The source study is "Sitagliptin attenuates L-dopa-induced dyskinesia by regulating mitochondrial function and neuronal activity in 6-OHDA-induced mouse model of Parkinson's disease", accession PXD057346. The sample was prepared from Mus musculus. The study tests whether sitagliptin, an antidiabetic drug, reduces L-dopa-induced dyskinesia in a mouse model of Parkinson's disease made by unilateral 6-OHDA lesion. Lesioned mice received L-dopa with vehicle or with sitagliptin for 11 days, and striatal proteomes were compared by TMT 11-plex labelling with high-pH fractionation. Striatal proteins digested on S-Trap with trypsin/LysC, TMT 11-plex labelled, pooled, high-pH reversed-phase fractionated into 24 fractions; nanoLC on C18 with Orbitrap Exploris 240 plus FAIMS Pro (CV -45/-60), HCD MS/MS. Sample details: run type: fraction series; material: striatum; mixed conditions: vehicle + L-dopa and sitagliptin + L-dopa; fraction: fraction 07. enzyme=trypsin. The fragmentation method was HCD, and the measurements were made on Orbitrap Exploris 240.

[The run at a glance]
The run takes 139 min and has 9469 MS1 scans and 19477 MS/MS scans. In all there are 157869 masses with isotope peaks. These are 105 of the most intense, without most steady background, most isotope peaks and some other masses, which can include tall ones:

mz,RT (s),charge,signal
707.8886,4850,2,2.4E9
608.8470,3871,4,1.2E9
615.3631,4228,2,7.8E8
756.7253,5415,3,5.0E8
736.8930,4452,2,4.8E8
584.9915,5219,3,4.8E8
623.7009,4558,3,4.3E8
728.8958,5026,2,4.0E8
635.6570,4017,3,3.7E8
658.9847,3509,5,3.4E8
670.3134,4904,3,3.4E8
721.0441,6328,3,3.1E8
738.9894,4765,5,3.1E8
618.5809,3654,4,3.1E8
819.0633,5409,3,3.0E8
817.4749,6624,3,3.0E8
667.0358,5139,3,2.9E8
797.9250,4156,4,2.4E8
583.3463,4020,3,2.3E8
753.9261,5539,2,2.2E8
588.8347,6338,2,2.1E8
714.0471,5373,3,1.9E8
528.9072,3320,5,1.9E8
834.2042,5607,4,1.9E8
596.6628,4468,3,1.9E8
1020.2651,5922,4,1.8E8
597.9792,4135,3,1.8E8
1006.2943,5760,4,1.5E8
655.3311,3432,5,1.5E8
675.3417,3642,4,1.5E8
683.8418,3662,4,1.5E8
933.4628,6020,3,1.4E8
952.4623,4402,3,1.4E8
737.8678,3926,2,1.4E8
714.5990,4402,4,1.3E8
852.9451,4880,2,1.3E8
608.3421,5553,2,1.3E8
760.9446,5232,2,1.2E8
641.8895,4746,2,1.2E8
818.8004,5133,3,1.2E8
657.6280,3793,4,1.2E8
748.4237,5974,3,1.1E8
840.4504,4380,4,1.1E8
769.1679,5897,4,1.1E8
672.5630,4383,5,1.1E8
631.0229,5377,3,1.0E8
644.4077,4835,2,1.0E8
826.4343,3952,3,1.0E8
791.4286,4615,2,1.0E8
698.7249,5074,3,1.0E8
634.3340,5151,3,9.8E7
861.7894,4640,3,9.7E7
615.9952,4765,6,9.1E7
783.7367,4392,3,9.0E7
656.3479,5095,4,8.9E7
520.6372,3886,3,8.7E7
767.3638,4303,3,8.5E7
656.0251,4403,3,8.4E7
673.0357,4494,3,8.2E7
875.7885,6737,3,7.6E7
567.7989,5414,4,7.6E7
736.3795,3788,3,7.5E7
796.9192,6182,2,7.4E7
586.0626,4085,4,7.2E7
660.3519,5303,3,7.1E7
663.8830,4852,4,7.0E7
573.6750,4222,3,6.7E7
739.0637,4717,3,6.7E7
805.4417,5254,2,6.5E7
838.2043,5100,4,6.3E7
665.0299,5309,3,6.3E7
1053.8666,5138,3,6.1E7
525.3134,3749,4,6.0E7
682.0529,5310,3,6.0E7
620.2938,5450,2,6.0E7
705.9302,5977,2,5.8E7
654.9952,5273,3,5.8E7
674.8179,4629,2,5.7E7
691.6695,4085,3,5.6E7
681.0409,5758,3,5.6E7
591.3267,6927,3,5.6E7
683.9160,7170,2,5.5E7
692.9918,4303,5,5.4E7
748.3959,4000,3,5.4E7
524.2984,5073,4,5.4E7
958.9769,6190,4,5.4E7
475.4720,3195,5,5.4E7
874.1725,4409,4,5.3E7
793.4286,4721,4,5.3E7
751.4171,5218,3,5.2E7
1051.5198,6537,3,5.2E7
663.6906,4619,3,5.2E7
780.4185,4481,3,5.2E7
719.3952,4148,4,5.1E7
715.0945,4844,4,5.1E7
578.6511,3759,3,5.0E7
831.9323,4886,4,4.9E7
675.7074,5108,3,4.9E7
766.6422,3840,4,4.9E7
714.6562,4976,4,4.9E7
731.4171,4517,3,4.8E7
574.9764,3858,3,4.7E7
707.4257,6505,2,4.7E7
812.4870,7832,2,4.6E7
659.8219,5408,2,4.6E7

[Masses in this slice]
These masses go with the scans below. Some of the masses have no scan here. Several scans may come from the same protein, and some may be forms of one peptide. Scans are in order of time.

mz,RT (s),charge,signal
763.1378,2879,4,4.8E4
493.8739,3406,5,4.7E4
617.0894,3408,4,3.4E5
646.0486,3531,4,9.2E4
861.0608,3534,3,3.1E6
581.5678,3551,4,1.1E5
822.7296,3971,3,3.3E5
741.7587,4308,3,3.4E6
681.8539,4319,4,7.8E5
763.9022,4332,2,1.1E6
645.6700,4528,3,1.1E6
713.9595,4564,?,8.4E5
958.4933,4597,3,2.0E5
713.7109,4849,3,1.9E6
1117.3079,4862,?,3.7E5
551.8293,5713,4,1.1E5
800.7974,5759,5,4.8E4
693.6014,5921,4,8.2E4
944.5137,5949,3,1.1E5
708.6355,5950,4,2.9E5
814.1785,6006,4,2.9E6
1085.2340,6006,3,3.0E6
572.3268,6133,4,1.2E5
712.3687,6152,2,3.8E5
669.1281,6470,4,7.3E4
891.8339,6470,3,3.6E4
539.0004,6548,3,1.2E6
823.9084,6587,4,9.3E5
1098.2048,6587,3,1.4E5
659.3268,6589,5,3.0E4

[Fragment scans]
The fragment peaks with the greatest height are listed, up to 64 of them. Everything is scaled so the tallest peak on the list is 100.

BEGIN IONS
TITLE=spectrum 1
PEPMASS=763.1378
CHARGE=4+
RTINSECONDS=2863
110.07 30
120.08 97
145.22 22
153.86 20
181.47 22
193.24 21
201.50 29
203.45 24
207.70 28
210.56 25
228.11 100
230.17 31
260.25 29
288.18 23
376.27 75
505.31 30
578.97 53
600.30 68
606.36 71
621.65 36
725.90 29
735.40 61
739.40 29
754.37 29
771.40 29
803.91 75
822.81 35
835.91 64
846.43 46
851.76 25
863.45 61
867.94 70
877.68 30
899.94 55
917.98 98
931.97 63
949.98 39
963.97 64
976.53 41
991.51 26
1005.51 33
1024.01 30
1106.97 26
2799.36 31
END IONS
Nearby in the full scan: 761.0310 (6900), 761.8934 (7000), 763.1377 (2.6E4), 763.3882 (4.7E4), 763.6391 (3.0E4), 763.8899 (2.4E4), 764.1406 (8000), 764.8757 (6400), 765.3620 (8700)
Candidates, best first:
1. [TMT6plex]-QREAM[Oxidation]RAEAGPVEQQFLQETEK[TMT6plex]	0.90
From: A-kinase anchor protein 9 (Akap9, Q70FJ1)
Interpreted peaks:
| m/z | ion |
|---|---|
| 120.08 | immonium F |
| 230.17 | whole tag |
| 376.27 | y1 |
| 505.31 | y2 |
| 600.30 | b14(3+) |
| 606.36 | y3 |
| 735.40 | y4 |
| 771.40 | b12(2+) |
| 835.91 | b13(2+) |
| 846.43 | y5-17 |
| 863.45 | y5 |
| 899.94 | b14(2+) |
| 963.97 | b15(2+) |
| 976.53 | y6 |

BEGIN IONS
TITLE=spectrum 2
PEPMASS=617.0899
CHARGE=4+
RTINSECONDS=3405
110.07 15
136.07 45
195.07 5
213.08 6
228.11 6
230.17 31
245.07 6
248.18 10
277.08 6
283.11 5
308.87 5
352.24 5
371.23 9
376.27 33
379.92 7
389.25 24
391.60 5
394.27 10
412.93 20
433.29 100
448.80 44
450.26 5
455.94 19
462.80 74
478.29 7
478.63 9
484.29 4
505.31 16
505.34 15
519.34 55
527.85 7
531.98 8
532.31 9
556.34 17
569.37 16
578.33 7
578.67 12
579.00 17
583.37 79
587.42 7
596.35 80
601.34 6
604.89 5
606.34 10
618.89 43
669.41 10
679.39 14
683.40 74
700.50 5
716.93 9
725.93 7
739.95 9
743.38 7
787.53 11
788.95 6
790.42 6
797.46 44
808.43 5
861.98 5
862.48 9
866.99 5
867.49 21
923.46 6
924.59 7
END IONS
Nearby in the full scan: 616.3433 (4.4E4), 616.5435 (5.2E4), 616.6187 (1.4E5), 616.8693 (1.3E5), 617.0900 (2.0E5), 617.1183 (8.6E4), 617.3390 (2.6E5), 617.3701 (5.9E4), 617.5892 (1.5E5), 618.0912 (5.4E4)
Candidates, best first:
1. [TMT6plex]-K[TMT6plex]LSHLQAELDEM[Oxidation]YGK[TMT6plex]	0.99
From: A-kinase anchor protein 9 (Akap9, Q70FJ1)
Interpreted peaks:
| m/z | ion |
|---|---|
| 110.07 | immonium H |
| 136.07 | immonium Y |
| 230.17 | whole tag |
| 245.07 | DE internal |
| 277.08 | EM[Oxidation] internal |
| 308.87 | b4(3+) |
| 376.27 | y1 |
| 389.25 | b6(3+) |
| 394.27 | b3(2+) |
| 412.93 | b7(3+) |
| 433.29 | y2 |
| 455.94 | b8(3+) |
| 462.80 | b4(2+) |
| 519.34 | b5(2+) |
| 531.98 | b10(3+) |
| 532.31 | b10(3+) 13C |
| 583.37 | b6(2+) |
| 587.42 | b1 |
| 596.35 | y3 |
| 618.89 | b7(2+) |
| 679.39 | y4-64 |
| 683.40 | b8(2+) |
| 700.50 | b2 |
| 739.95 | b9(2+) |
| 743.38 | y4 |
| 787.53 | b3 |
| 788.95 | b10-17(2+) |
| 797.46 | b10(2+) |
| 808.43 | y5-64 |
| 861.98 | b11(2+) |
| 862.48 | b11(2+) 13C |
| 923.46 | y6-64 |
| 924.59 | b4 |

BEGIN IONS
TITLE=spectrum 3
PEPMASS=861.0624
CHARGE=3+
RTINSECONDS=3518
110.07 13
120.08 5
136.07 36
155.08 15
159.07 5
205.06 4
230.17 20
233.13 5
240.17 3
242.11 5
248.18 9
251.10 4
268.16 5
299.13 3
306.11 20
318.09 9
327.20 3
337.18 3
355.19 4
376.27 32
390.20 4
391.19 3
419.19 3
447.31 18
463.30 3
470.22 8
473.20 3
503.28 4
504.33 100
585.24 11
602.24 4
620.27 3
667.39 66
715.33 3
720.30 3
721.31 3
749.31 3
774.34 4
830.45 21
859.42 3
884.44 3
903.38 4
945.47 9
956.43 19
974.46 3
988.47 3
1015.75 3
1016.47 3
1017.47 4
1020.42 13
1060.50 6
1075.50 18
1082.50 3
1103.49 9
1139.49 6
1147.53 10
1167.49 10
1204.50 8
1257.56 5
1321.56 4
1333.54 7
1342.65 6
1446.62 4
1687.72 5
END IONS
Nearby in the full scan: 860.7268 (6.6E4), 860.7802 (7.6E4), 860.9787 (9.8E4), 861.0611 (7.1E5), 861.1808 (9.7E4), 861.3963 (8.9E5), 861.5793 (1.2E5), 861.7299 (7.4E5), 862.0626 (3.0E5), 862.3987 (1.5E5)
Candidates, best first:
1. TGM[Oxidation]IESNRDFPGLSDDYYGAK[TMT6plex]	0.99
From: Disks large homolog 3 (Dlg3, P70175)
Interpreted peaks:
| m/z | ion |
|---|---|
| 120.08 | immonium F |
| 136.07 | immonium Y |
| 155.08 | PG internal |
| 159.07 | b2 |
| 205.06 | GM[Oxidation] internal |
| 230.17 | whole tag |
| 242.11 | b3-64 |
| 268.16 | PGL internal |
| 306.11 | b3 |
| 318.09 | SDD internal |
| 355.19 | b4-64 |
| 376.27 | y1 |
| 391.19 | a4 |
| 419.19 | b4 |
| 447.31 | y2 |
| 470.22 | PGLSD internal |
| 473.20 | SNRD internal |
| 504.33 | y3 |
| 585.24 | PGLSDD internal |
| 667.39 | y4 |
| 749.31 | b7 |
| 830.45 | y5 |
| 945.47 | y6 |
| 956.43 | b9-64 |
| 1017.47 | y16(2+) |
| 1020.42 | b9 |
| 1060.50 | y7 |
| 1103.49 | b10-64 |
| 1139.49 | a10 |
| 1147.53 | y8 |
| 1167.49 | b10 |
| 1257.56 | b12-64 |
| 1321.56 | b12 |
| 1687.72 | b16-64 |

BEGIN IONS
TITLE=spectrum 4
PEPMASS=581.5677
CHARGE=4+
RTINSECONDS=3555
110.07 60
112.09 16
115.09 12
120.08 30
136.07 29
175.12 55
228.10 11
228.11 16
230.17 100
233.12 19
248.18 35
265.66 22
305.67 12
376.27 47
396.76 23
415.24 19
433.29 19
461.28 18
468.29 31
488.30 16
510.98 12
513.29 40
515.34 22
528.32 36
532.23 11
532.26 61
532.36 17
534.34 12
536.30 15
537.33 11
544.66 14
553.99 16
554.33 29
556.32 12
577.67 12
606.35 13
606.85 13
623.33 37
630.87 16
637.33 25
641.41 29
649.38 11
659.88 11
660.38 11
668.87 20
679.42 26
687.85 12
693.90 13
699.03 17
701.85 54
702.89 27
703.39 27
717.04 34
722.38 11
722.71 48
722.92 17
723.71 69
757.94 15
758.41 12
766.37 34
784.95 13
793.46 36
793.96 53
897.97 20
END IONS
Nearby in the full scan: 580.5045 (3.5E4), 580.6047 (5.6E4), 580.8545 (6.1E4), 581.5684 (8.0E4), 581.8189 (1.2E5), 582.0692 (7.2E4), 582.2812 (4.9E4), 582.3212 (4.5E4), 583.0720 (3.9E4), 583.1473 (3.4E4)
Candidates, best first:
1. [TMT6plex]-GSRPYESGPLEEFLK[TMT6plex]R	0.90
From: 85/88 kDa calcium-independent phospholipase A2 (Pla2g6, P97819)
Interpreted peaks:
| m/z | ion |
|---|---|
| 112.09 | immonium R-17 |
| 120.08 | immonium F |
| 136.07 | immonium Y |
| 175.12 | y1 |
| 230.17 | whole tag |
| 265.66 | b3(2+) |
| 305.67 | b4-17(2+) |
| 396.76 | y4(2+) |
| 461.28 | y5(2+) |
| 513.29 | b3-17 |
| 515.34 | y2-17 |
| 532.26 | b8(2+) |
| 630.87 | y8(2+) |
| 637.33 | b10(2+) |
| 701.85 | b11(2+) |
| 702.89 | y10(2+) |
| 703.39 | y10(2+) 13C |
| 758.41 | y11-18(2+) |
| 766.37 | b12(2+) |

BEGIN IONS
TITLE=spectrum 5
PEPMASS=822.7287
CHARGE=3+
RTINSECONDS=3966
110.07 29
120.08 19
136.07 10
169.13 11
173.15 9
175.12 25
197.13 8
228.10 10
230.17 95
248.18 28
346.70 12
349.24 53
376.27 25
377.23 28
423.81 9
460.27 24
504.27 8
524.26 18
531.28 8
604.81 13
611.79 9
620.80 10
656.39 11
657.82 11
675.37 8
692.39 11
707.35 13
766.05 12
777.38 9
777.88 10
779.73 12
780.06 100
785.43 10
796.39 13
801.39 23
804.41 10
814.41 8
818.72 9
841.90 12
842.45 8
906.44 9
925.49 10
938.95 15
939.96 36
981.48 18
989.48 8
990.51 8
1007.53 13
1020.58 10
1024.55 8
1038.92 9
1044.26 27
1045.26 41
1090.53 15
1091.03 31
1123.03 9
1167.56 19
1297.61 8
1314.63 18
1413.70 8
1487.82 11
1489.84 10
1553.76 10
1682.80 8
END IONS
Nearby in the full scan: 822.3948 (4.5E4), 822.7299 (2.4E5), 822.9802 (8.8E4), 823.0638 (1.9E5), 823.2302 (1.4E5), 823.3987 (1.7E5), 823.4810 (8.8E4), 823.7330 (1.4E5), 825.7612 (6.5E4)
Candidates, best first:
1. [TMT6plex]-FM[Oxidation]PVEGM[Oxidation]VFC[Carbamidomethyl]SVEC[Carbamidomethyl]K[TMT6plex]R	0.99
From: Testin (Tes, P47226)
Interpreted peaks:
| m/z | ion |
|---|---|
| 120.08 | immonium F |
| 175.12 | y1 |
| 230.17 | whole tag |
| 346.70 | y3(2+) |
| 349.24 | a1 |
| 377.23 | b1 |
| 460.27 | b2-64 |
| 504.27 | y6(2+) |
| 524.26 | b2 |
| 656.39 | b4-64 |
| 657.82 | y8(2+) |
| 675.37 | y3-17 |
| 692.39 | y3 |
| 707.35 | y9(2+) |
| 785.43 | b5-64 |
| 801.39 | precursor-64(3+) |
| 804.41 | y4-17 |
| 842.45 | b6-64 |
| 906.44 | b6 |
| 989.48 | b7-64 |
| 990.51 | y6-17 |
| 1007.53 | y6 |
| 1167.56 | y7 |
| 1297.61 | y8-17 |
| 1314.63 | y8 |
| 1413.70 | y9 |
| 1553.76 | y11-64 |
| 1682.80 | y12-64 |

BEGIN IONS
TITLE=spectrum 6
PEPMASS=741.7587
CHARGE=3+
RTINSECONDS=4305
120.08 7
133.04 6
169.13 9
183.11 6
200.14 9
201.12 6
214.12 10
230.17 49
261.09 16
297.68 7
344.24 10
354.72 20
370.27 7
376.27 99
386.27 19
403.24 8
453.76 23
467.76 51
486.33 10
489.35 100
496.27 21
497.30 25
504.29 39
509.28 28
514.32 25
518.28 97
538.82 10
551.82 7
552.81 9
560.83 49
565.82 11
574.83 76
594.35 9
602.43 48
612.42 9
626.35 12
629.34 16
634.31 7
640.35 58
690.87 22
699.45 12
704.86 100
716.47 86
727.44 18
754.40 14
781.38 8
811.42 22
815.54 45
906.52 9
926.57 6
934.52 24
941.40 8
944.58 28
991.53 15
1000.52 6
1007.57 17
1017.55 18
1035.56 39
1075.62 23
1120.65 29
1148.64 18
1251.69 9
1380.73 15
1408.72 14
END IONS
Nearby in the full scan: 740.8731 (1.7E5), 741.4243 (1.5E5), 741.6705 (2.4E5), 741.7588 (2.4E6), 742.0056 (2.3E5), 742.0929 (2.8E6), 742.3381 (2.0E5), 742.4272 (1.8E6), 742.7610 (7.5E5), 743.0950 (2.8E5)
Candidates, best first:
1. [TMT6plex]-RQPPPETIMEVNLLK[TMT6plex]	0.99
From: Disks large homolog 3 (Dlg3, P70175)
Interpreted peaks:
| m/z | ion |
|---|---|
| 214.12 | VN internal |
| 230.17 | whole tag |
| 261.09 | ME internal |
| 297.68 | b3-17(2+) |
| 354.72 | b4(2+) |
| 376.27 | y1 |
| 386.27 | b1 |
| 403.24 | b5(2+) |
| 467.76 | b6(2+) |
| 486.33 | a2 |
| 489.35 | y2 |
| 497.30 | b2-17 |
| 509.28 | b7-18(2+) |
| 514.32 | b2 |
| 518.28 | b7(2+) |
| 565.82 | b8-18(2+) |
| 574.83 | b8(2+) |
| 594.35 | b3-17 |
| 602.43 | y3 |
| 640.35 | b9(2+) |
| 699.45 | y4-17 |
| 704.86 | b10(2+) |
| 716.47 | y4 |
| 754.40 | b11(2+) |
| 811.42 | b12(2+) |
| 815.54 | y5 |
| 906.52 | a6 |
| 926.57 | y6-18 |
| 934.52 | b6 |
| 944.58 | y6 |
| 1007.57 | a7 |
| 1017.55 | b7-18 |
| 1035.56 | b7 |
| 1075.62 | y7 |
| 1120.65 | a8 |
| 1148.64 | b8 |
| 1380.73 | a10 |
| 1408.72 | b10 |

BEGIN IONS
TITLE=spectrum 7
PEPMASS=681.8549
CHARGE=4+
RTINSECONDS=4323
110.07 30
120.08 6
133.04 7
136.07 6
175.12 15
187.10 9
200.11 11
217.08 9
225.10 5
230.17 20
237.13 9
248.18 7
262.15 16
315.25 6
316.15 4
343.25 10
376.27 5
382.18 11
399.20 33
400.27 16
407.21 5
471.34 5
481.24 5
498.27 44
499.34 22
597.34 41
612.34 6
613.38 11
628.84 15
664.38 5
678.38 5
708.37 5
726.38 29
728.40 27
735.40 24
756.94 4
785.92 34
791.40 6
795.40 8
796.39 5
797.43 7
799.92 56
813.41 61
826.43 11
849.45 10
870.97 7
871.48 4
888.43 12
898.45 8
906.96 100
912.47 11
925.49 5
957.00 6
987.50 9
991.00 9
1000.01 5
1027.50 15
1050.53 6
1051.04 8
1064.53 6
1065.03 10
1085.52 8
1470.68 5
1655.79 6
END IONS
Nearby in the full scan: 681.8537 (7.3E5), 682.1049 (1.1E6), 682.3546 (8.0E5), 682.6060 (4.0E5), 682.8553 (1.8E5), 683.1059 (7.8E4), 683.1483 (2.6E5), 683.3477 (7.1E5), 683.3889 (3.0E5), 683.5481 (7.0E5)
Candidates, best first:
1. [TMT6plex]-LGVNDC[Carbamidomethyl]VLRVNEVDVSEVVHSR	0.99
From: Disks large homolog 3 (Dlg3, P70175)
Interpreted peaks:
| m/z | ion |
|---|---|
| 110.07 | immonium H |
| 133.04 | immonium C(cam) |
| 175.12 | y1 |
| 187.10 | VS internal |
| 200.11 | y3(2+) |
| 217.08 | SE internal |
| 225.10 | HS internal |
| 230.17 | whole tag |
| 237.13 | VH internal |
| 262.15 | y2 |
| 315.25 | a1 |
| 316.15 | VSE internal |
| 343.25 | b1 |
| 382.18 | y3-17 |
| 399.20 | y3 |
| 400.27 | b2 |
| 407.21 | y7(2+) |
| 471.34 | a3 |
| 481.24 | y4-17 |
| 498.27 | y4 |
| 499.34 | b3 |
| 597.34 | y5 |
| 613.38 | b4 |
| 628.84 | b9(2+) |
| 678.38 | b10(2+) |
| 708.37 | y6-18 |
| 726.38 | y6 |
| 728.40 | b5 |
| 735.40 | b11(2+) |
| 791.40 | b12-17(2+) |
| 795.40 | y7-18 |
| 796.39 | y7-17 |
| 799.92 | b12(2+) |
| 813.41 | y7 |
| 849.45 | b13(2+) |
| 888.43 | b6 |
| 898.45 | b14-17(2+) |
| 906.96 | b14(2+) |
| 912.47 | y8 |
| 987.50 | b7 |
| 991.00 | b16-18(2+) |
| 1000.01 | b16(2+) |
| 1027.50 | y9 |
| 1064.53 | b17(2+) |
| 1065.03 | b17(2+) 13C |

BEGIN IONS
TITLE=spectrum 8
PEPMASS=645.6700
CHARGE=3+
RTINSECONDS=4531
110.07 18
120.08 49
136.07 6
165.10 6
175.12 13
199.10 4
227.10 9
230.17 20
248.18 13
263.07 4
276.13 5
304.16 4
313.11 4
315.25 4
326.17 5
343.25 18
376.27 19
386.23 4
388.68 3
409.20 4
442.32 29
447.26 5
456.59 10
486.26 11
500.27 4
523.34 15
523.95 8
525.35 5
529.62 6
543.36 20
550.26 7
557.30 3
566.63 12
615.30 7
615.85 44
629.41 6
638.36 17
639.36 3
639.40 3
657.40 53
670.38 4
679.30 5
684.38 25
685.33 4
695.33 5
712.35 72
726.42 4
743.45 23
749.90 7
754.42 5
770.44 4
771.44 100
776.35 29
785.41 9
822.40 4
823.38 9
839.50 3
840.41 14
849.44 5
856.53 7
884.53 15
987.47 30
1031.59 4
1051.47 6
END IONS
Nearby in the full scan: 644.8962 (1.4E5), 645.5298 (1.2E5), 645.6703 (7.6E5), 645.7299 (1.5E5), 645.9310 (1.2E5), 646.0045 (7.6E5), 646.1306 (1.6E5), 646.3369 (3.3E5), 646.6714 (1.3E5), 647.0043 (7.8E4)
Candidates, best first:
1. [TMT6plex]-LVTNNIFQPEVM[Oxidation]ER	0.99
From: Erbin (Erbin, Q80TH2)
Interpreted peaks:
| m/z | ion |
|---|---|
| 120.08 | immonium F |
| 175.12 | y1 |
| 199.10 | PE-28 internal |
| 227.10 | PE internal |
| 230.17 | whole tag |
| 276.13 | FQ internal |
| 304.16 | y2 |
| 315.25 | a1 |
| 326.17 | PEV internal |
| 343.25 | b1 |
| 388.68 | y6(2+) |
| 442.32 | b2 |
| 486.26 | y4-64 |
| 525.35 | b3-18 |
| 543.36 | b3 |
| 550.26 | y4 |
| 615.30 | y5-64 |
| 629.41 | a4 |
| 639.40 | b4-18 |
| 657.40 | b4 |
| 679.30 | y5 |
| 712.35 | y6-64 |
| 743.45 | a5 |
| 754.42 | b5-17 |
| 771.44 | b5 |
| 776.35 | y6 |
| 840.41 | y7-64 |
| 856.53 | a6 |
| 884.53 | b6 |
| 987.47 | y8-64 |
| 1031.59 | b7 |
| 1051.47 | y8 |

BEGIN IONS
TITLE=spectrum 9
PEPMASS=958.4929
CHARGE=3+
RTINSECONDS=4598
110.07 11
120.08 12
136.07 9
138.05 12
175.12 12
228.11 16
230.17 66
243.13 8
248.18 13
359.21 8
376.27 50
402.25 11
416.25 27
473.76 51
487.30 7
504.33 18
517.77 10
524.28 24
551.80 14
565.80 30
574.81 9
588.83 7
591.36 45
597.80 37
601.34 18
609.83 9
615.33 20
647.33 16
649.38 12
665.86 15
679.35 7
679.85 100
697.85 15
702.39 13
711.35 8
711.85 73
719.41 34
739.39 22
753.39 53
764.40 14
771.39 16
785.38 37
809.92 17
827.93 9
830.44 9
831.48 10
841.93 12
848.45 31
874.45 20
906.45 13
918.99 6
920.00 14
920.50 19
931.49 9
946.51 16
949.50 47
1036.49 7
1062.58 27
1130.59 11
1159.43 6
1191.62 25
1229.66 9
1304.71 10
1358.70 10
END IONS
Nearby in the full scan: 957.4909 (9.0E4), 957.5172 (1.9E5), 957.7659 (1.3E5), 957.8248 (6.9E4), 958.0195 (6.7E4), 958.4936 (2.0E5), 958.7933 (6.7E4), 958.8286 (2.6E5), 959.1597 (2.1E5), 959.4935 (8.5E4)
Candidates, best first:
1. [TMT6plex]-EK[TMT6plex]DDTM[Oxidation]VEFLELTEQSQK[TMT6plex]	0.99
From: A-kinase anchor protein 9 (Akap9, Q70FJ1)
Interpreted peaks:
| m/z | ion |
|---|---|
| 120.08 | immonium F |
| 230.17 | whole tag |
| 243.13 | LE internal |
| 359.21 | b1 |
| 376.27 | y1 |
| 416.25 | b3(2+) |
| 473.76 | b4(2+) |
| 487.30 | y2-17 |
| 504.33 | y2 |
| 524.28 | b5(2+) |
| 591.36 | y3 |
| 597.80 | b6(2+) |
| 647.33 | b7(2+) |
| 702.39 | y4-17 |
| 711.85 | b8(2+) |
| 719.41 | y4 |
| 785.38 | b9(2+) |
| 830.44 | y5-18 |
| 831.48 | b3 |
| 841.93 | b10(2+) |
| 848.45 | y5 |
| 906.45 | b11(2+) |
| 931.49 | y6-18 |
| 946.51 | b4 |
| 949.50 | y6 |
| 1062.58 | y7 |
| 1130.59 | b6-64 |
| 1191.62 | y8 |
| 1229.66 | b7-64 |
| 1304.71 | y9 |
| 1358.70 | b8-64 |

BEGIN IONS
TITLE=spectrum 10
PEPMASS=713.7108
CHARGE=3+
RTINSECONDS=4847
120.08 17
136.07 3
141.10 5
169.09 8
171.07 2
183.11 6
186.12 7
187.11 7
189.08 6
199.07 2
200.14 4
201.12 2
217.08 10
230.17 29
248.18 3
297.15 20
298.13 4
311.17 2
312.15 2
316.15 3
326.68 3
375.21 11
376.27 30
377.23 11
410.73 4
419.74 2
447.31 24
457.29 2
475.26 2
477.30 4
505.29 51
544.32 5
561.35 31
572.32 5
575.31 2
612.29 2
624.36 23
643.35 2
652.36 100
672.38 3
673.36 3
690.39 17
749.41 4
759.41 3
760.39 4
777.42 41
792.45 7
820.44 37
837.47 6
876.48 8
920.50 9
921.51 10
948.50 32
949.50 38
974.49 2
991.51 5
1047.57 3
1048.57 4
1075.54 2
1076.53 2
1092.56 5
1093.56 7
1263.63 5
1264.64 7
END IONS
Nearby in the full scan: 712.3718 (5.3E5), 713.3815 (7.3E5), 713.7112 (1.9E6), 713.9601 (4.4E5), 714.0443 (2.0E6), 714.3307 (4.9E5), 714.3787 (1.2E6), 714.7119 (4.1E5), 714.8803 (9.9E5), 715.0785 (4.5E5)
Candidates, best first:
1. [TMT6plex]-FQFPAQVTDVSENAK[TMT6plex]	0.99
From: Serine/threonine-protein kinase MRCK alpha (Cdc42bpa, Q3UU96)
Interpreted peaks:
| m/z | ion |
|---|---|
| 120.08 | immonium F |
| 141.10 | PA-28 internal |
| 169.09 | PA internal |
| 183.11 | VT-18 internal |
| 187.11 | VS internal |
| 189.08 | TD-28 internal |
| 199.07 | TD-18 internal |
| 201.12 | VT internal |
| 217.08 | TD internal |
| 230.17 | whole tag |
| 297.15 | PAQ internal |
| 298.13 | VTD-18 internal |
| 316.15 | VTD internal |
| 376.27 | y1 |
| 377.23 | b1 |
| 447.31 | y2 |
| 477.30 | a2 |
| 505.29 | b2 |
| 544.32 | y3-17 |
| 561.35 | y3 |
| 612.29 | PAQVTD internal |
| 624.36 | a3 |
| 652.36 | b3 |
| 672.38 | y4-18 |
| 673.36 | y4-17 |
| 690.39 | y4 |
| 749.41 | b4 |
| 759.41 | y5-18 |
| 760.39 | y5-17 |
| 777.42 | y5 |
| 792.45 | a5 |
| 820.44 | b5 |
| 876.48 | y6 |
| 920.50 | a6 |
| 921.51 | a6 13C |
| 948.50 | b6 |
| 974.49 | y7-17 |
| 991.51 | y7 |
| 1047.57 | b7 |
| 1092.56 | y8 |
| 1093.56 | y8 13C |
| 1263.63 | b9 |
| 1264.64 | b9 13C |

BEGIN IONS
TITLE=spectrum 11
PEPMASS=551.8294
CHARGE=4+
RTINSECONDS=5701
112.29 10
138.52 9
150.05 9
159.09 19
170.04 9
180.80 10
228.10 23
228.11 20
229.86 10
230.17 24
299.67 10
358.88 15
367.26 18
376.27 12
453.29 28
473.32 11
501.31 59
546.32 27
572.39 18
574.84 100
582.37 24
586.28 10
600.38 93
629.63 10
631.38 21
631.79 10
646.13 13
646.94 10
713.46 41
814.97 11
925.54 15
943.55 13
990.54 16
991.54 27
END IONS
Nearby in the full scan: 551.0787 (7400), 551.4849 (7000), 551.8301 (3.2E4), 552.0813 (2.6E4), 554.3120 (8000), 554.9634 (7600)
Candidates, best first:
1. [TMT6plex]-IASVIETLGWGDK[TMT6plex]K[TMT6plex]	0.99
From: PNMA family member 8B (Pnma8b, G3X9N3)
Interpreted peaks:
| m/z | ion |
|---|---|
| 159.09 | immonium W |
| 230.17 | whole tag |
| 367.26 | y2(2+) |
| 376.27 | y1 |
| 453.29 | y4(2+) |
| 473.32 | a3 |
| 501.31 | b3 |
| 546.32 | y5(2+) |
| 572.39 | a4 |
| 574.84 | y6(2+) |
| 582.37 | b4-18 |
| 600.38 | b4 |
| 631.38 | y7(2+) |
| 713.46 | b5 |
| 925.54 | b7-18 |
| 943.55 | b7 |

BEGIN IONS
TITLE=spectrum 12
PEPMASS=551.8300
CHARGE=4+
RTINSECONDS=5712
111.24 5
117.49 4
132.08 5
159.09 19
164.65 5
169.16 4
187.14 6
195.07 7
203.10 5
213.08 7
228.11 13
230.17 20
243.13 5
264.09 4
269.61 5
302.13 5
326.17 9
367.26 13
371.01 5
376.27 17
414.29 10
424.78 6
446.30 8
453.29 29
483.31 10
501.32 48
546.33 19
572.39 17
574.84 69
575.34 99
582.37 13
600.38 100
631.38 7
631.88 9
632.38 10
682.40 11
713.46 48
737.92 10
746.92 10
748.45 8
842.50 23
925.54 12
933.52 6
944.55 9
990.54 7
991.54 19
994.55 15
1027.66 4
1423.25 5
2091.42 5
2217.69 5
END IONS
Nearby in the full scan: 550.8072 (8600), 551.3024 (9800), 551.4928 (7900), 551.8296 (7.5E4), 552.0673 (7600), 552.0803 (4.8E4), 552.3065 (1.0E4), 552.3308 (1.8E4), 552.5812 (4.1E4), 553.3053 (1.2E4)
Same precursor as scan 11 and at about the same time. The peaks in common include that scan's b4, b5, y1, y2(2+), y4(2+), y5(2+), y6(2+) and y7(2+).
Candidates, best first:
1. [TMT6plex]-IASVIETLGWGDK[TMT6plex]K[TMT6plex]	0.99
From: PNMA family member 8B (Pnma8b, G3X9N3)
Interpreted peaks:
| m/z | ion |
|---|---|
| 159.09 | immonium W |
| 230.17 | whole tag |
| 243.13 | IE internal |
| 367.26 | y2(2+) |
| 376.27 | y1 |
| 414.29 | b2 |
| 424.78 | y3(2+) |
| 453.29 | y4(2+) |
| 483.31 | b3-18 |
| 501.32 | b3 |
| 546.33 | y5(2+) |
| 572.39 | a4 |
| 574.84 | y6(2+) |
| 582.37 | b4-18 |
| 600.38 | b4 |
| 631.38 | y7(2+) |
| 631.88 | y7(2+) 13C |
| 632.38 | y7(2+) 13C2 |
| 713.46 | b5 |
| 842.50 | b6 |
| 925.54 | b7-18 |

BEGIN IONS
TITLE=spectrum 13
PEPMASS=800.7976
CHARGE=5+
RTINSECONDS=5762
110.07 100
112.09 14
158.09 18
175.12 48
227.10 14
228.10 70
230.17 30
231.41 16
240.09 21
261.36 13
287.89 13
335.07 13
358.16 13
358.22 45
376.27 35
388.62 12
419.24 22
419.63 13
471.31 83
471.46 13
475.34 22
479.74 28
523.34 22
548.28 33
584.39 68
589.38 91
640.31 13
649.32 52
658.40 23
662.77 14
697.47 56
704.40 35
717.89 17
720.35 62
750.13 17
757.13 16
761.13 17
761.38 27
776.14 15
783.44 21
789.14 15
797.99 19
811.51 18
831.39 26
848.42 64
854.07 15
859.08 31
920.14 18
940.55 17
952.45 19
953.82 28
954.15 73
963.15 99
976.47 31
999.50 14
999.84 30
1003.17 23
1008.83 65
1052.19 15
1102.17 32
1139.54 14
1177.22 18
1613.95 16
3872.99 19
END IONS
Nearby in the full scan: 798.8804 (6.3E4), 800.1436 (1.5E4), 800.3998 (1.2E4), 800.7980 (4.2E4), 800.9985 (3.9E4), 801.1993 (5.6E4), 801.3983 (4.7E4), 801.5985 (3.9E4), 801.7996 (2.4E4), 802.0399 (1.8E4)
Candidates, best first:
1. [TMT6plex]-QLILNEQLEDMRQELVRQYEEHQQATEMLR	0.99
From: A-kinase anchor protein 9 (Akap9, Q70FJ1)
Interpreted peaks:
| m/z | ion |
|---|---|
| 110.07 | immonium H |
| 112.09 | immonium R-17 |
| 158.09 | y1-17 |
| 175.12 | y1 |
| 230.17 | whole tag |
| 358.16 | LED internal |
| 358.22 | b1 |
| 419.24 | y3 |
| 471.31 | b2 |
| 479.74 | y8-18(2+) |
| 548.28 | y4 |
| 584.39 | b3 |
| 649.32 | y5 |
| 697.47 | b4 |
| 720.35 | y6 |
| 811.51 | b5 |
| 831.39 | y7-17 |
| 848.42 | y7 |
| 859.08 | y20(3+) |
| 920.14 | b20(3+) |
| 940.55 | b6 |
| 963.15 | b21(3+) |
| 976.47 | y8 |
| 1008.83 | b22(3+) |
| 1177.22 | y28(3+) |

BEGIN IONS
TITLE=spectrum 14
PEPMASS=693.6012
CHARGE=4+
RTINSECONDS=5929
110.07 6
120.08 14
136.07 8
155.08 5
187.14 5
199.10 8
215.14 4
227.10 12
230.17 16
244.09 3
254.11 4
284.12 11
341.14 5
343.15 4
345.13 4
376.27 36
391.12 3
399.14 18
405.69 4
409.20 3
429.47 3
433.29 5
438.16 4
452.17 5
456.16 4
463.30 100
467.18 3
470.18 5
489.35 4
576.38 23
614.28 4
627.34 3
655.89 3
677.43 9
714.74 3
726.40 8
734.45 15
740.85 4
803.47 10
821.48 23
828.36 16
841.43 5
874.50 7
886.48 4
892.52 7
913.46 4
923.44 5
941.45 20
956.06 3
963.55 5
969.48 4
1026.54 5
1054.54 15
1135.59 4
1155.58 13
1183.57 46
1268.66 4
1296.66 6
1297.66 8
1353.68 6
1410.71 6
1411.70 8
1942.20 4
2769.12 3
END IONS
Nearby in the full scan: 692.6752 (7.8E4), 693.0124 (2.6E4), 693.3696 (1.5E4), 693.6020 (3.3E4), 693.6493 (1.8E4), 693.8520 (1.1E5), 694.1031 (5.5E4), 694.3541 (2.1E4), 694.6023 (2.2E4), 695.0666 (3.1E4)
Candidates, best first:
1. [Acetyl]-ATGADVRDILELGGPEGDAASGTISK[TMT6plex]	0.99
From: DNA methyltransferase 1-associated protein 1 (Dmap1, Q9JI44)
Interpreted peaks:
| m/z | ion |
|---|---|
| 155.08 | GP internal |
| 187.14 | TI-28 internal |
| 199.10 | PE-28 internal |
| 215.14 | TI internal |
| 227.10 | PE internal |
| 230.17 | whole tag |
| 244.09 | GAD internal |
| 254.11 | b3-18 |
| 284.12 | GPE internal |
| 341.14 | GGPE internal |
| 343.15 | b4 |
| 345.13 | TGAD internal |
| 376.27 | y1 |
| 399.14 | PEGD internal |
| 405.69 | b8-18(2+) |
| 463.30 | y2 |
| 470.18 | PEGDA internal |
| 576.38 | y3 |
| 677.43 | y4 |
| 734.45 | y5 |
| 803.47 | y6-18 |
| 821.48 | y6 |
| 828.36 | b8 |
| 874.50 | y7-18 |
| 892.52 | y7 |
| 913.46 | a9 |
| 923.44 | b9-18 |
| 941.45 | b9 |
| 963.55 | y8 |
| 1026.54 | a10 |
| 1054.54 | b10 |
| 1135.59 | y10 |
| 1155.58 | a11 |
| 1183.57 | b11 |
| 1268.66 | a12 |
| 1296.66 | b12 |
| 1297.66 | b12 13C |
| 1353.68 | b13 |
| 1410.71 | b14 |
| 1411.70 | b14 13C |

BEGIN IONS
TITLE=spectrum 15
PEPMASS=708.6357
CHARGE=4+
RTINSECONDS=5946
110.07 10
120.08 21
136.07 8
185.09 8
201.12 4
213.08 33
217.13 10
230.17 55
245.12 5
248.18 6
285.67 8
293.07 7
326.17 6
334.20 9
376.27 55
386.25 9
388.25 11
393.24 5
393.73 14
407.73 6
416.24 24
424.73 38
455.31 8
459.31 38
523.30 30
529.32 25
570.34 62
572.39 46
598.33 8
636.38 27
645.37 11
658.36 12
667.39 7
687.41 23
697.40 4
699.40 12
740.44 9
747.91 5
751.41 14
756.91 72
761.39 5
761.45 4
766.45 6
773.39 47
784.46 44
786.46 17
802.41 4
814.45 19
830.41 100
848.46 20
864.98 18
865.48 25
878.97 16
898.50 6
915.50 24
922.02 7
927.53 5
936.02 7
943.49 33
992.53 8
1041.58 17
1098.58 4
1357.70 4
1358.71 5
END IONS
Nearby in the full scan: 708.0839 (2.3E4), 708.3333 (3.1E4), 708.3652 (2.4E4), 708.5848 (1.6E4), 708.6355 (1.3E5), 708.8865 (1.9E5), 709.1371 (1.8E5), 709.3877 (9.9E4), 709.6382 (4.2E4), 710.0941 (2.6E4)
Candidates, best first:
1. [TMT6plex]-WIEDGIPK[TMT6plex]DPFLNPDLM[Oxidation]K[TMT6plex]	0.99
From: Guanine nucleotide-binding protein G(I)/G(S)/G(O) subunit gamma-13 (Gng13, Q9JMF3)
Interpreted peaks:
| m/z | ion |
|---|---|
| 120.08 | immonium F |
| 185.09 | DP-28 internal |
| 213.08 | DP internal |
| 217.13 | PF-28 internal |
| 230.17 | whole tag |
| 245.12 | PF internal |
| 326.17 | PDL internal |
| 376.27 | y1 |
| 388.25 | a1 |
| 416.24 | b1 |
| 424.73 | y5(2+) |
| 455.31 | PK[TMT6plex] internal |
| 459.31 | y2-64 |
| 523.30 | y2 |
| 529.32 | b2 |
| 570.34 | PK[TMT6plex]D internal |
| 572.39 | y3-64 |
| 636.38 | y3 |
| 658.36 | b3 |
| 667.39 | PK[TMT6plex]DP internal |
| 687.41 | y4-64 |
| 699.40 | b8(2+) |
| 747.91 | b9-18(2+) |
| 751.41 | y4 |
| 756.91 | b9(2+) |
| 773.39 | b4 |
| 784.46 | y5-64 |
| 802.41 | a5 |
| 814.45 | PK[TMT6plex]DPF internal |
| 830.41 | b5 |
| 848.46 | y5 |
| 878.97 | b11(2+) |
| 898.50 | y6-64 |
| 915.50 | a6 |
| 927.53 | PK[TMT6plex]DPFL internal |
| 936.02 | y12-18(2+) |
| 943.49 | b6 |
| 992.53 | b13(2+) |
| 1098.58 | b15(2+) |

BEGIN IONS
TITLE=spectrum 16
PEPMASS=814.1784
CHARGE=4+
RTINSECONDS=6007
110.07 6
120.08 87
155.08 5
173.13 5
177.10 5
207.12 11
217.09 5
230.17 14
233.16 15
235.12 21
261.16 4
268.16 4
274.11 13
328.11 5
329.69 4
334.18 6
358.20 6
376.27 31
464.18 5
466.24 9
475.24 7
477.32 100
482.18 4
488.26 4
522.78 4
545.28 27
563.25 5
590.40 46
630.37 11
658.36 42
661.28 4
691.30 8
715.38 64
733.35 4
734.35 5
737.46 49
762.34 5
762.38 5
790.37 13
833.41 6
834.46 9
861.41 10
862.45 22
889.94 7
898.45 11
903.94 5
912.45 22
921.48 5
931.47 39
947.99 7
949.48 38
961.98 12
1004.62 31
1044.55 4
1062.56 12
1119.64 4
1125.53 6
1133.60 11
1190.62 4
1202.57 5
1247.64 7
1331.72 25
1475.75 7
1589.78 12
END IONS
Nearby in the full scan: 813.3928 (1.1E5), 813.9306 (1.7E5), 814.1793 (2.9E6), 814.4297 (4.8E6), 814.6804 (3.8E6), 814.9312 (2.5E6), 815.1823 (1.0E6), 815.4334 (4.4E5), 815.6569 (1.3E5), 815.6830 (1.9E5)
Candidates, best first:
1. [TMT6plex]-GNSGLGFSIAGGIDNPHVPDDPGIFITK[TMT6plex]	0.99
From: Disks large homolog 3 (Dlg3, P70175)
Interpreted peaks:
| m/z | ion |
|---|---|
| 110.07 | immonium H |
| 120.08 | immonium F |
| 155.08 | PG internal |
| 207.12 | PH-28 internal |
| 230.17 | whole tag |
| 233.16 | IF-28 internal |
| 235.12 | PH internal |
| 261.16 | IF internal |
| 268.16 | PGI internal |
| 328.11 | PDD internal |
| 334.18 | PHV internal |
| 376.27 | y1 |
| 464.18 | DNPH internal |
| 477.32 | y2 |
| 482.18 | PDDPG internal |
| 488.26 | b3 |
| 545.28 | b4 |
| 590.40 | y3 |
| 630.37 | a5 |
| 658.36 | b5 |
| 661.28 | PHVPDD internal |
| 715.38 | b6 |
| 737.46 | y4 |
| 834.46 | a7 |
| 862.45 | b7 |
| 903.94 | b17-17(2+) |
| 912.45 | b17(2+) |
| 921.48 | a8 |
| 931.47 | b8-18 |
| 949.48 | b8 |
| 961.98 | b18(2+) |
| 1004.62 | y7 |
| 1044.55 | b9-18 |
| 1062.56 | b9 |
| 1119.64 | y8 |
| 1125.53 | b21(2+) |
| 1133.60 | b10 |
| 1190.62 | b11 |
| 1202.57 | b23(2+) |
| 1247.64 | b12 |
| 1331.72 | y10 |
| 1475.75 | b14 |
| 1589.78 | b15 |

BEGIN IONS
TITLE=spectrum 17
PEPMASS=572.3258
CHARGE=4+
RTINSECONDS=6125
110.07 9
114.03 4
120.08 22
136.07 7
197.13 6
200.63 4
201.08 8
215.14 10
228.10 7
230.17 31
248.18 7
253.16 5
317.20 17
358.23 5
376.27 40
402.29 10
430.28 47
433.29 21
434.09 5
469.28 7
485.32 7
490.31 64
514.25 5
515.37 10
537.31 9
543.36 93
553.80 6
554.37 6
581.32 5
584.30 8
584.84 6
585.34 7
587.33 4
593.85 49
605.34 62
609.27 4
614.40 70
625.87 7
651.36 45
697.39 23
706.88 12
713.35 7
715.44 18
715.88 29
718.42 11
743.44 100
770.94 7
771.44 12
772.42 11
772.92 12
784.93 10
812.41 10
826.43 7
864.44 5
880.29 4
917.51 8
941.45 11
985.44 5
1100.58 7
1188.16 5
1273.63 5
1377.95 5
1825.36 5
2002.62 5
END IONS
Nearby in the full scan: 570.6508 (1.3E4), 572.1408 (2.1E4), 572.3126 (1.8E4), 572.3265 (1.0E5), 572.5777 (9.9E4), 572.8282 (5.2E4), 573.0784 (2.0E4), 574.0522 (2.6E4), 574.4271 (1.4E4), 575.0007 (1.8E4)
Candidates, best first:
1. [TMT6plex]-SLLAEIEDLRAQIN[Deamidated]GGK[TMT6plex]	0.99
From: A-kinase anchor protein 9 (Akap9, Q70FJ1)
Interpreted peaks:
| m/z | ion |
|---|---|
| 201.08 | AE internal |
| 230.17 | whole tag |
| 317.20 | b1 |
| 376.27 | y1 |
| 402.29 | a2 |
| 430.28 | b2 |
| 433.29 | y2 |
| 469.28 | LRAQ internal |
| 490.31 | y3 |
| 514.25 | EDLR internal |
| 515.37 | a3 |
| 537.31 | y8(2+) |
| 543.36 | b3 |
| 585.34 | y9-17(2+) |
| 587.33 | y4-18 |
| 593.85 | y9(2+) |
| 605.34 | y4 |
| 614.40 | b4 |
| 651.36 | y10(2+) |
| 706.88 | y11-18(2+) |
| 715.44 | a5 |
| 715.88 | y11(2+) |
| 718.42 | y5 |
| 743.44 | b5 |
| 772.42 | y12(2+) |
| 772.92 | y12(2+) 13C |
| 784.93 | b12(2+) |
| 917.51 | y7 |
| 1100.58 | b8 |

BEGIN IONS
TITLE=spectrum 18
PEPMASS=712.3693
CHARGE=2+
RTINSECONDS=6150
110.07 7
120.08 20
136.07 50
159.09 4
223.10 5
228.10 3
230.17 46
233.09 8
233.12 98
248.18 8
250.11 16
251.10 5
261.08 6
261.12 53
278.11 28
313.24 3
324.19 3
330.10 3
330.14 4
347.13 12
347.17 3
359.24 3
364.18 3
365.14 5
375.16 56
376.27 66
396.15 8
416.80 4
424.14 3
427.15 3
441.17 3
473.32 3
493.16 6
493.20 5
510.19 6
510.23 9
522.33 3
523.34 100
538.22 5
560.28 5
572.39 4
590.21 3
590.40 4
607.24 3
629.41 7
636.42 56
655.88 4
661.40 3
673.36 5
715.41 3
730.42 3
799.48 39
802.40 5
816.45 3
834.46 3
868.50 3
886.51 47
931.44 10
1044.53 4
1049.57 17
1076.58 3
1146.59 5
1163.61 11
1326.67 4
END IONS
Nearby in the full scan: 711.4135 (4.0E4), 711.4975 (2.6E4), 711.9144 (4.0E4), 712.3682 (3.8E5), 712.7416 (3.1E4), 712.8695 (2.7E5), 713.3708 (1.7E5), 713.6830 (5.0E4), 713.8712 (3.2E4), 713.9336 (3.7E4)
Candidates, best first: not identified

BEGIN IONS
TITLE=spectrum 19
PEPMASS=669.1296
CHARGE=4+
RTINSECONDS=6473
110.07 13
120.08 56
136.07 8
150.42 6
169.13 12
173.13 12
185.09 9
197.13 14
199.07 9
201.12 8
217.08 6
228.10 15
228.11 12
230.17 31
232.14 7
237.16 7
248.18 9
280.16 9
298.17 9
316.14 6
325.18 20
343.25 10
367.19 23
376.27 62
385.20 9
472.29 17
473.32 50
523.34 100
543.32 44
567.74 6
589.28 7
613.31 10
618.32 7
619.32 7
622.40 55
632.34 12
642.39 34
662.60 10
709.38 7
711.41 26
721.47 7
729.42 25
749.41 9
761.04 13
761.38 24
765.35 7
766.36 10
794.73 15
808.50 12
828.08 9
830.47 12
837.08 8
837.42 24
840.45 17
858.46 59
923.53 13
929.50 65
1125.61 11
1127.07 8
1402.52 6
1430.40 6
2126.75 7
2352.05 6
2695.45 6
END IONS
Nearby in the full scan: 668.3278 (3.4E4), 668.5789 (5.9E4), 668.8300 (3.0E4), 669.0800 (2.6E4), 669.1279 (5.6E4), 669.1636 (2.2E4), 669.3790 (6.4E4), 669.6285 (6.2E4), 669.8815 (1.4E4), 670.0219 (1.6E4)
Candidates, best first:
1. [TMT6plex]-LEAVSEAPVQPSLSIDSVVFK[TMT6plex]	0.90
From: a variant or close relative of A-kinase anchor protein 9 (Akap9, Q70FJ1)
Interpreted peaks:
| m/z | ion |
|---|---|
| 120.08 | immonium F |
| 169.13 | PV-28 internal |
| 173.13 | SL-28 internal |
| 185.09 | PS internal |
| 197.13 | PV internal |
| 199.07 | SE-18 internal |
| 201.12 | SL internal |
| 217.08 | SE internal |
| 230.17 | whole tag |
| 280.16 | PSL-18 internal |
| 298.17 | PSL internal |
| 316.14 | VSE internal |
| 325.18 | PVQ internal |
| 343.25 | b1 |
| 376.27 | y1 |
| 385.20 | PSLS internal |
| 472.29 | b2 |
| 523.34 | y2 |
| 543.32 | b3 |
| 613.31 | PSLSID internal |
| 622.40 | y3 |
| 642.39 | b4 |
| 711.41 | b5-18 |
| 721.47 | y4 |
| 729.42 | b5 |
| 808.50 | y5 |
| 830.47 | a6 |
| 840.45 | b6-18 |
| 858.46 | b6 |
| 923.53 | y6 |
| 929.50 | b7 |
| 1125.61 | b9 |

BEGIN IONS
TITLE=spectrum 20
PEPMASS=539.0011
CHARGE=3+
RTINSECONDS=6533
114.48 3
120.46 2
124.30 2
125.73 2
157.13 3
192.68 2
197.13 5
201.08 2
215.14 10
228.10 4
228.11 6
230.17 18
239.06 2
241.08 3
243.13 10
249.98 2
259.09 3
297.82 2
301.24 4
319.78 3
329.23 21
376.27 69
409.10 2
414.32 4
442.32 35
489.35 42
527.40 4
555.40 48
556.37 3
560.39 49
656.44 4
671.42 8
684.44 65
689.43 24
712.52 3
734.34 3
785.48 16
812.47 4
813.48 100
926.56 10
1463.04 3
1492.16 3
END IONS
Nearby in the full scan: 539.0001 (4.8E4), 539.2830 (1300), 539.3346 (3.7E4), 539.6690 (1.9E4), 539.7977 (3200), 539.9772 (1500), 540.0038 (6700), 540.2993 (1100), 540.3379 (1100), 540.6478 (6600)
Candidates, best first:
1. [TMT6plex]-VLLEELEALK[TMT6plex]	0.99
From: A-kinase anchor protein 9 (Akap9, Q70FJ1)
Interpreted peaks:
| m/z | ion |
|---|---|
| 201.08 | EA internal |
| 215.14 | LE-28 internal |
| 230.17 | whole tag |
| 241.08 | EE-18 internal |
| 243.13 | LE internal |
| 259.09 | EE internal |
| 301.24 | a1 |
| 329.23 | b1 |
| 376.27 | y1 |
| 414.32 | a2 |
| 442.32 | b2 |
| 489.35 | y2 |
| 527.40 | a3 |
| 555.40 | b3 |
| 560.39 | y3 |
| 656.44 | a4 |
| 671.42 | y4-18 |
| 684.44 | b4 |
| 689.43 | y4 |
| 785.48 | y5-17 |
| 813.48 | b5 |
| 926.56 | b6 |

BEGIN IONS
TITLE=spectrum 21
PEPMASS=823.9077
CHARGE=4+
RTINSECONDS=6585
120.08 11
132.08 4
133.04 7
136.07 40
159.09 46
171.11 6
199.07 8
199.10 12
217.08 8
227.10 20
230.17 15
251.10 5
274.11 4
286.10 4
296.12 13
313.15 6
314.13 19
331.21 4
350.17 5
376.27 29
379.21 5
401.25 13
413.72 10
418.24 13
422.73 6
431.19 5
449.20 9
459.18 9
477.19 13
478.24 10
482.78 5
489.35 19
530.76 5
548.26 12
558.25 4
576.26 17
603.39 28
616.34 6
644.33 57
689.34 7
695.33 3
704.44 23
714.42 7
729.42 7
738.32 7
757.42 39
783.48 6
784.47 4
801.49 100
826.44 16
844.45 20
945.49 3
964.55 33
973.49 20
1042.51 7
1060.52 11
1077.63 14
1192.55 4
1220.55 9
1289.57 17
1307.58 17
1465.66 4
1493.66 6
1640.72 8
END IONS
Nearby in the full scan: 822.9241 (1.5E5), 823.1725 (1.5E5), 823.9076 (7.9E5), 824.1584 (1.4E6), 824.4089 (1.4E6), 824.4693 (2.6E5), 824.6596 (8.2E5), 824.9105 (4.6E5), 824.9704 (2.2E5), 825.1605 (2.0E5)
Candidates, best first:
1. [TMT6plex]-TSPELSESC[Carbamidomethyl]SWFPESYVIYPTNLK[TMT6plex]	0.99
From: Tubulin--tyrosine ligase (Ttl, P38585)
Interpreted peaks:
| m/z | ion |
|---|---|
| 120.08 | immonium F |
| 133.04 | immonium C(cam) |
| 136.07 | immonium Y |
| 159.09 | immonium W |
| 171.11 | PT-28 internal |
| 199.07 | SE-18 internal |
| 199.10 | PT internal |
| 217.08 | SE internal |
| 227.10 | PE internal |
| 230.17 | whole tag |
| 251.10 | SY internal |
| 274.11 | SW internal |
| 296.12 | SPE-18 internal |
| 313.15 | PTN internal |
| 314.13 | SPE internal |
| 331.21 | b1 |
| 350.17 | SYV internal |
| 376.27 | y1 |
| 401.25 | y5(2+) |
| 418.24 | b2 |
| 477.19 | PESY internal |
| 482.78 | y6(2+) |
| 489.35 | y2 |
| 576.26 | PESYV internal |
| 603.39 | y3 |
| 616.34 | a4 |
| 644.33 | b4 |
| 689.34 | PESYVI internal |
| 695.33 | y21(4+) |
| 704.44 | y4 |
| 729.42 | a5 |
| 757.42 | b5 |
| 783.48 | y5-18 |
| 784.47 | y5-17 |
| 801.49 | y5 |
| 826.44 | b6-18 |
| 844.45 | b6 |
| 945.49 | a7 |
| 964.55 | y6 |
| 973.49 | b7 |
| 1042.51 | b8-18 |
| 1060.52 | b8 |
| 1077.63 | y7 |
| 1192.55 | a9 |
| 1220.55 | b9 |
| 1289.57 | b10-18 |
| 1307.58 | b10 |
| 1465.66 | a11 |
| 1493.66 | b11 |
| 1640.72 | b12 |

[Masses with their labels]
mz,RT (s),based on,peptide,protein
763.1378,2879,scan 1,[TMT6plex]-QREAM[Oxidation]RAEAGPVEQQFLQETEK[TMT6plex],Akap9
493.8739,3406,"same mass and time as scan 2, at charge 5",[TMT6plex]-K[TMT6plex]LSHLQAELDEM[Oxidation]YGK[TMT6plex],Akap9
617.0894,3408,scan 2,[TMT6plex]-K[TMT6plex]LSHLQAELDEM[Oxidation]YGK[TMT6plex],Akap9
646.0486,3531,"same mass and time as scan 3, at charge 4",TGM[Oxidation]IESNRDFPGLSDDYYGAK[TMT6plex],Dlg3
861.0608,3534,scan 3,TGM[Oxidation]IESNRDFPGLSDDYYGAK[TMT6plex],Dlg3
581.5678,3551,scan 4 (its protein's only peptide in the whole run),[TMT6plex]-GSRPYESGPLEEFLK[TMT6plex]R,Pla2g6 (rests on one peptide)
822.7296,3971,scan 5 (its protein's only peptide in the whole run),[TMT6plex]-FM[Oxidation]PVEGM[Oxidation]VFC[Carbamidomethyl]SVEC[Carbamidomethyl]K[TMT6plex]R,Tes (rests on one peptide)
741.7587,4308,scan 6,[TMT6plex]-RQPPPETIMEVNLLK[TMT6plex],Dlg3
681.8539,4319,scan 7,[TMT6plex]-LGVNDC[Carbamidomethyl]VLRVNEVDVSEVVHSR,Dlg3
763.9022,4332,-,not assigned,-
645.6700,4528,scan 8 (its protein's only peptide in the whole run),[TMT6plex]-LVTNNIFQPEVM[Oxidation]ER,Erbin (rests on one peptide)
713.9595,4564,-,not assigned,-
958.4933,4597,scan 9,[TMT6plex]-EK[TMT6plex]DDTM[Oxidation]VEFLELTEQSQK[TMT6plex],Akap9
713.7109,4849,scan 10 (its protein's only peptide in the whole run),[TMT6plex]-FQFPAQVTDVSENAK[TMT6plex],Cdc42bpa (rests on one peptide)
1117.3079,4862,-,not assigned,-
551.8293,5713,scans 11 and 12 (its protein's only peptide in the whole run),[TMT6plex]-IASVIETLGWGDK[TMT6plex]K[TMT6plex],Pnma8b (rests on one peptide)
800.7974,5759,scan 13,[TMT6plex]-QLILNEQLEDMRQELVRQYEEHQQATEMLR,Akap9
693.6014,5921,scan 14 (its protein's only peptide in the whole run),[Acetyl]-ATGADVRDILELGGPEGDAASGTISK[TMT6plex],Dmap1 (rests on one peptide)
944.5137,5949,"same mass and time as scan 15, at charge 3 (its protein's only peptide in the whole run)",[TMT6plex]-WIEDGIPK[TMT6plex]DPFLNPDLM[Oxidation]K[TMT6plex],Gng13 (rests on one peptide)
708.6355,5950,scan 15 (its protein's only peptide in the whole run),[TMT6plex]-WIEDGIPK[TMT6plex]DPFLNPDLM[Oxidation]K[TMT6plex],Gng13 (rests on one peptide)
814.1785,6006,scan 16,[TMT6plex]-GNSGLGFSIAGGIDNPHVPDDPGIFITK[TMT6plex],Dlg3
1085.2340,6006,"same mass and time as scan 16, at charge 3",[TMT6plex]-GNSGLGFSIAGGIDNPHVPDDPGIFITK[TMT6plex],Dlg3
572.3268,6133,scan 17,[TMT6plex]-SLLAEIEDLRAQIN[Deamidated]GGK[TMT6plex],Akap9
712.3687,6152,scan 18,not assigned,-
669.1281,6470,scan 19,[TMT6plex]-LEAVSEAPVQPSLSIDSVVFK[TMT6plex],a variant or close relative of Akap9
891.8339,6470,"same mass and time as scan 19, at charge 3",[TMT6plex]-LEAVSEAPVQPSLSIDSVVFK[TMT6plex],a variant or close relative of Akap9
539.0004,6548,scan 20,[TMT6plex]-VLLEELEALK[TMT6plex],Akap9
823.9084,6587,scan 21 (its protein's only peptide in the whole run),[TMT6plex]-TSPELSESC[Carbamidomethyl]SWFPESYVIYPTNLK[TMT6plex],Ttl (rests on one peptide)
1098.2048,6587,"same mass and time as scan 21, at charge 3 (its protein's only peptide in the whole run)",[TMT6plex]-TSPELSESC[Carbamidomethyl]SWFPESYVIYPTNLK[TMT6plex],Ttl (rests on one peptide)
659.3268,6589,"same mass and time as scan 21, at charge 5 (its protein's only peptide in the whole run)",[TMT6plex]-TSPELSESC[Carbamidomethyl]SWFPESYVIYPTNLK[TMT6plex],Ttl (rests on one peptide)

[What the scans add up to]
- Scans 1, 2, 9, 13, 17, 19 and 20: 7 peptides of A-kinase anchor protein 9 (Akap9, Q70FJ1) or of its close relatives.
- Scans 3, 6, 7 and 16: 4 peptides of Disks large homolog 3 (Dlg3, P70175). These scans cover residues 155-182, 195-216, 235-249 and 602-622 of its 849 residues.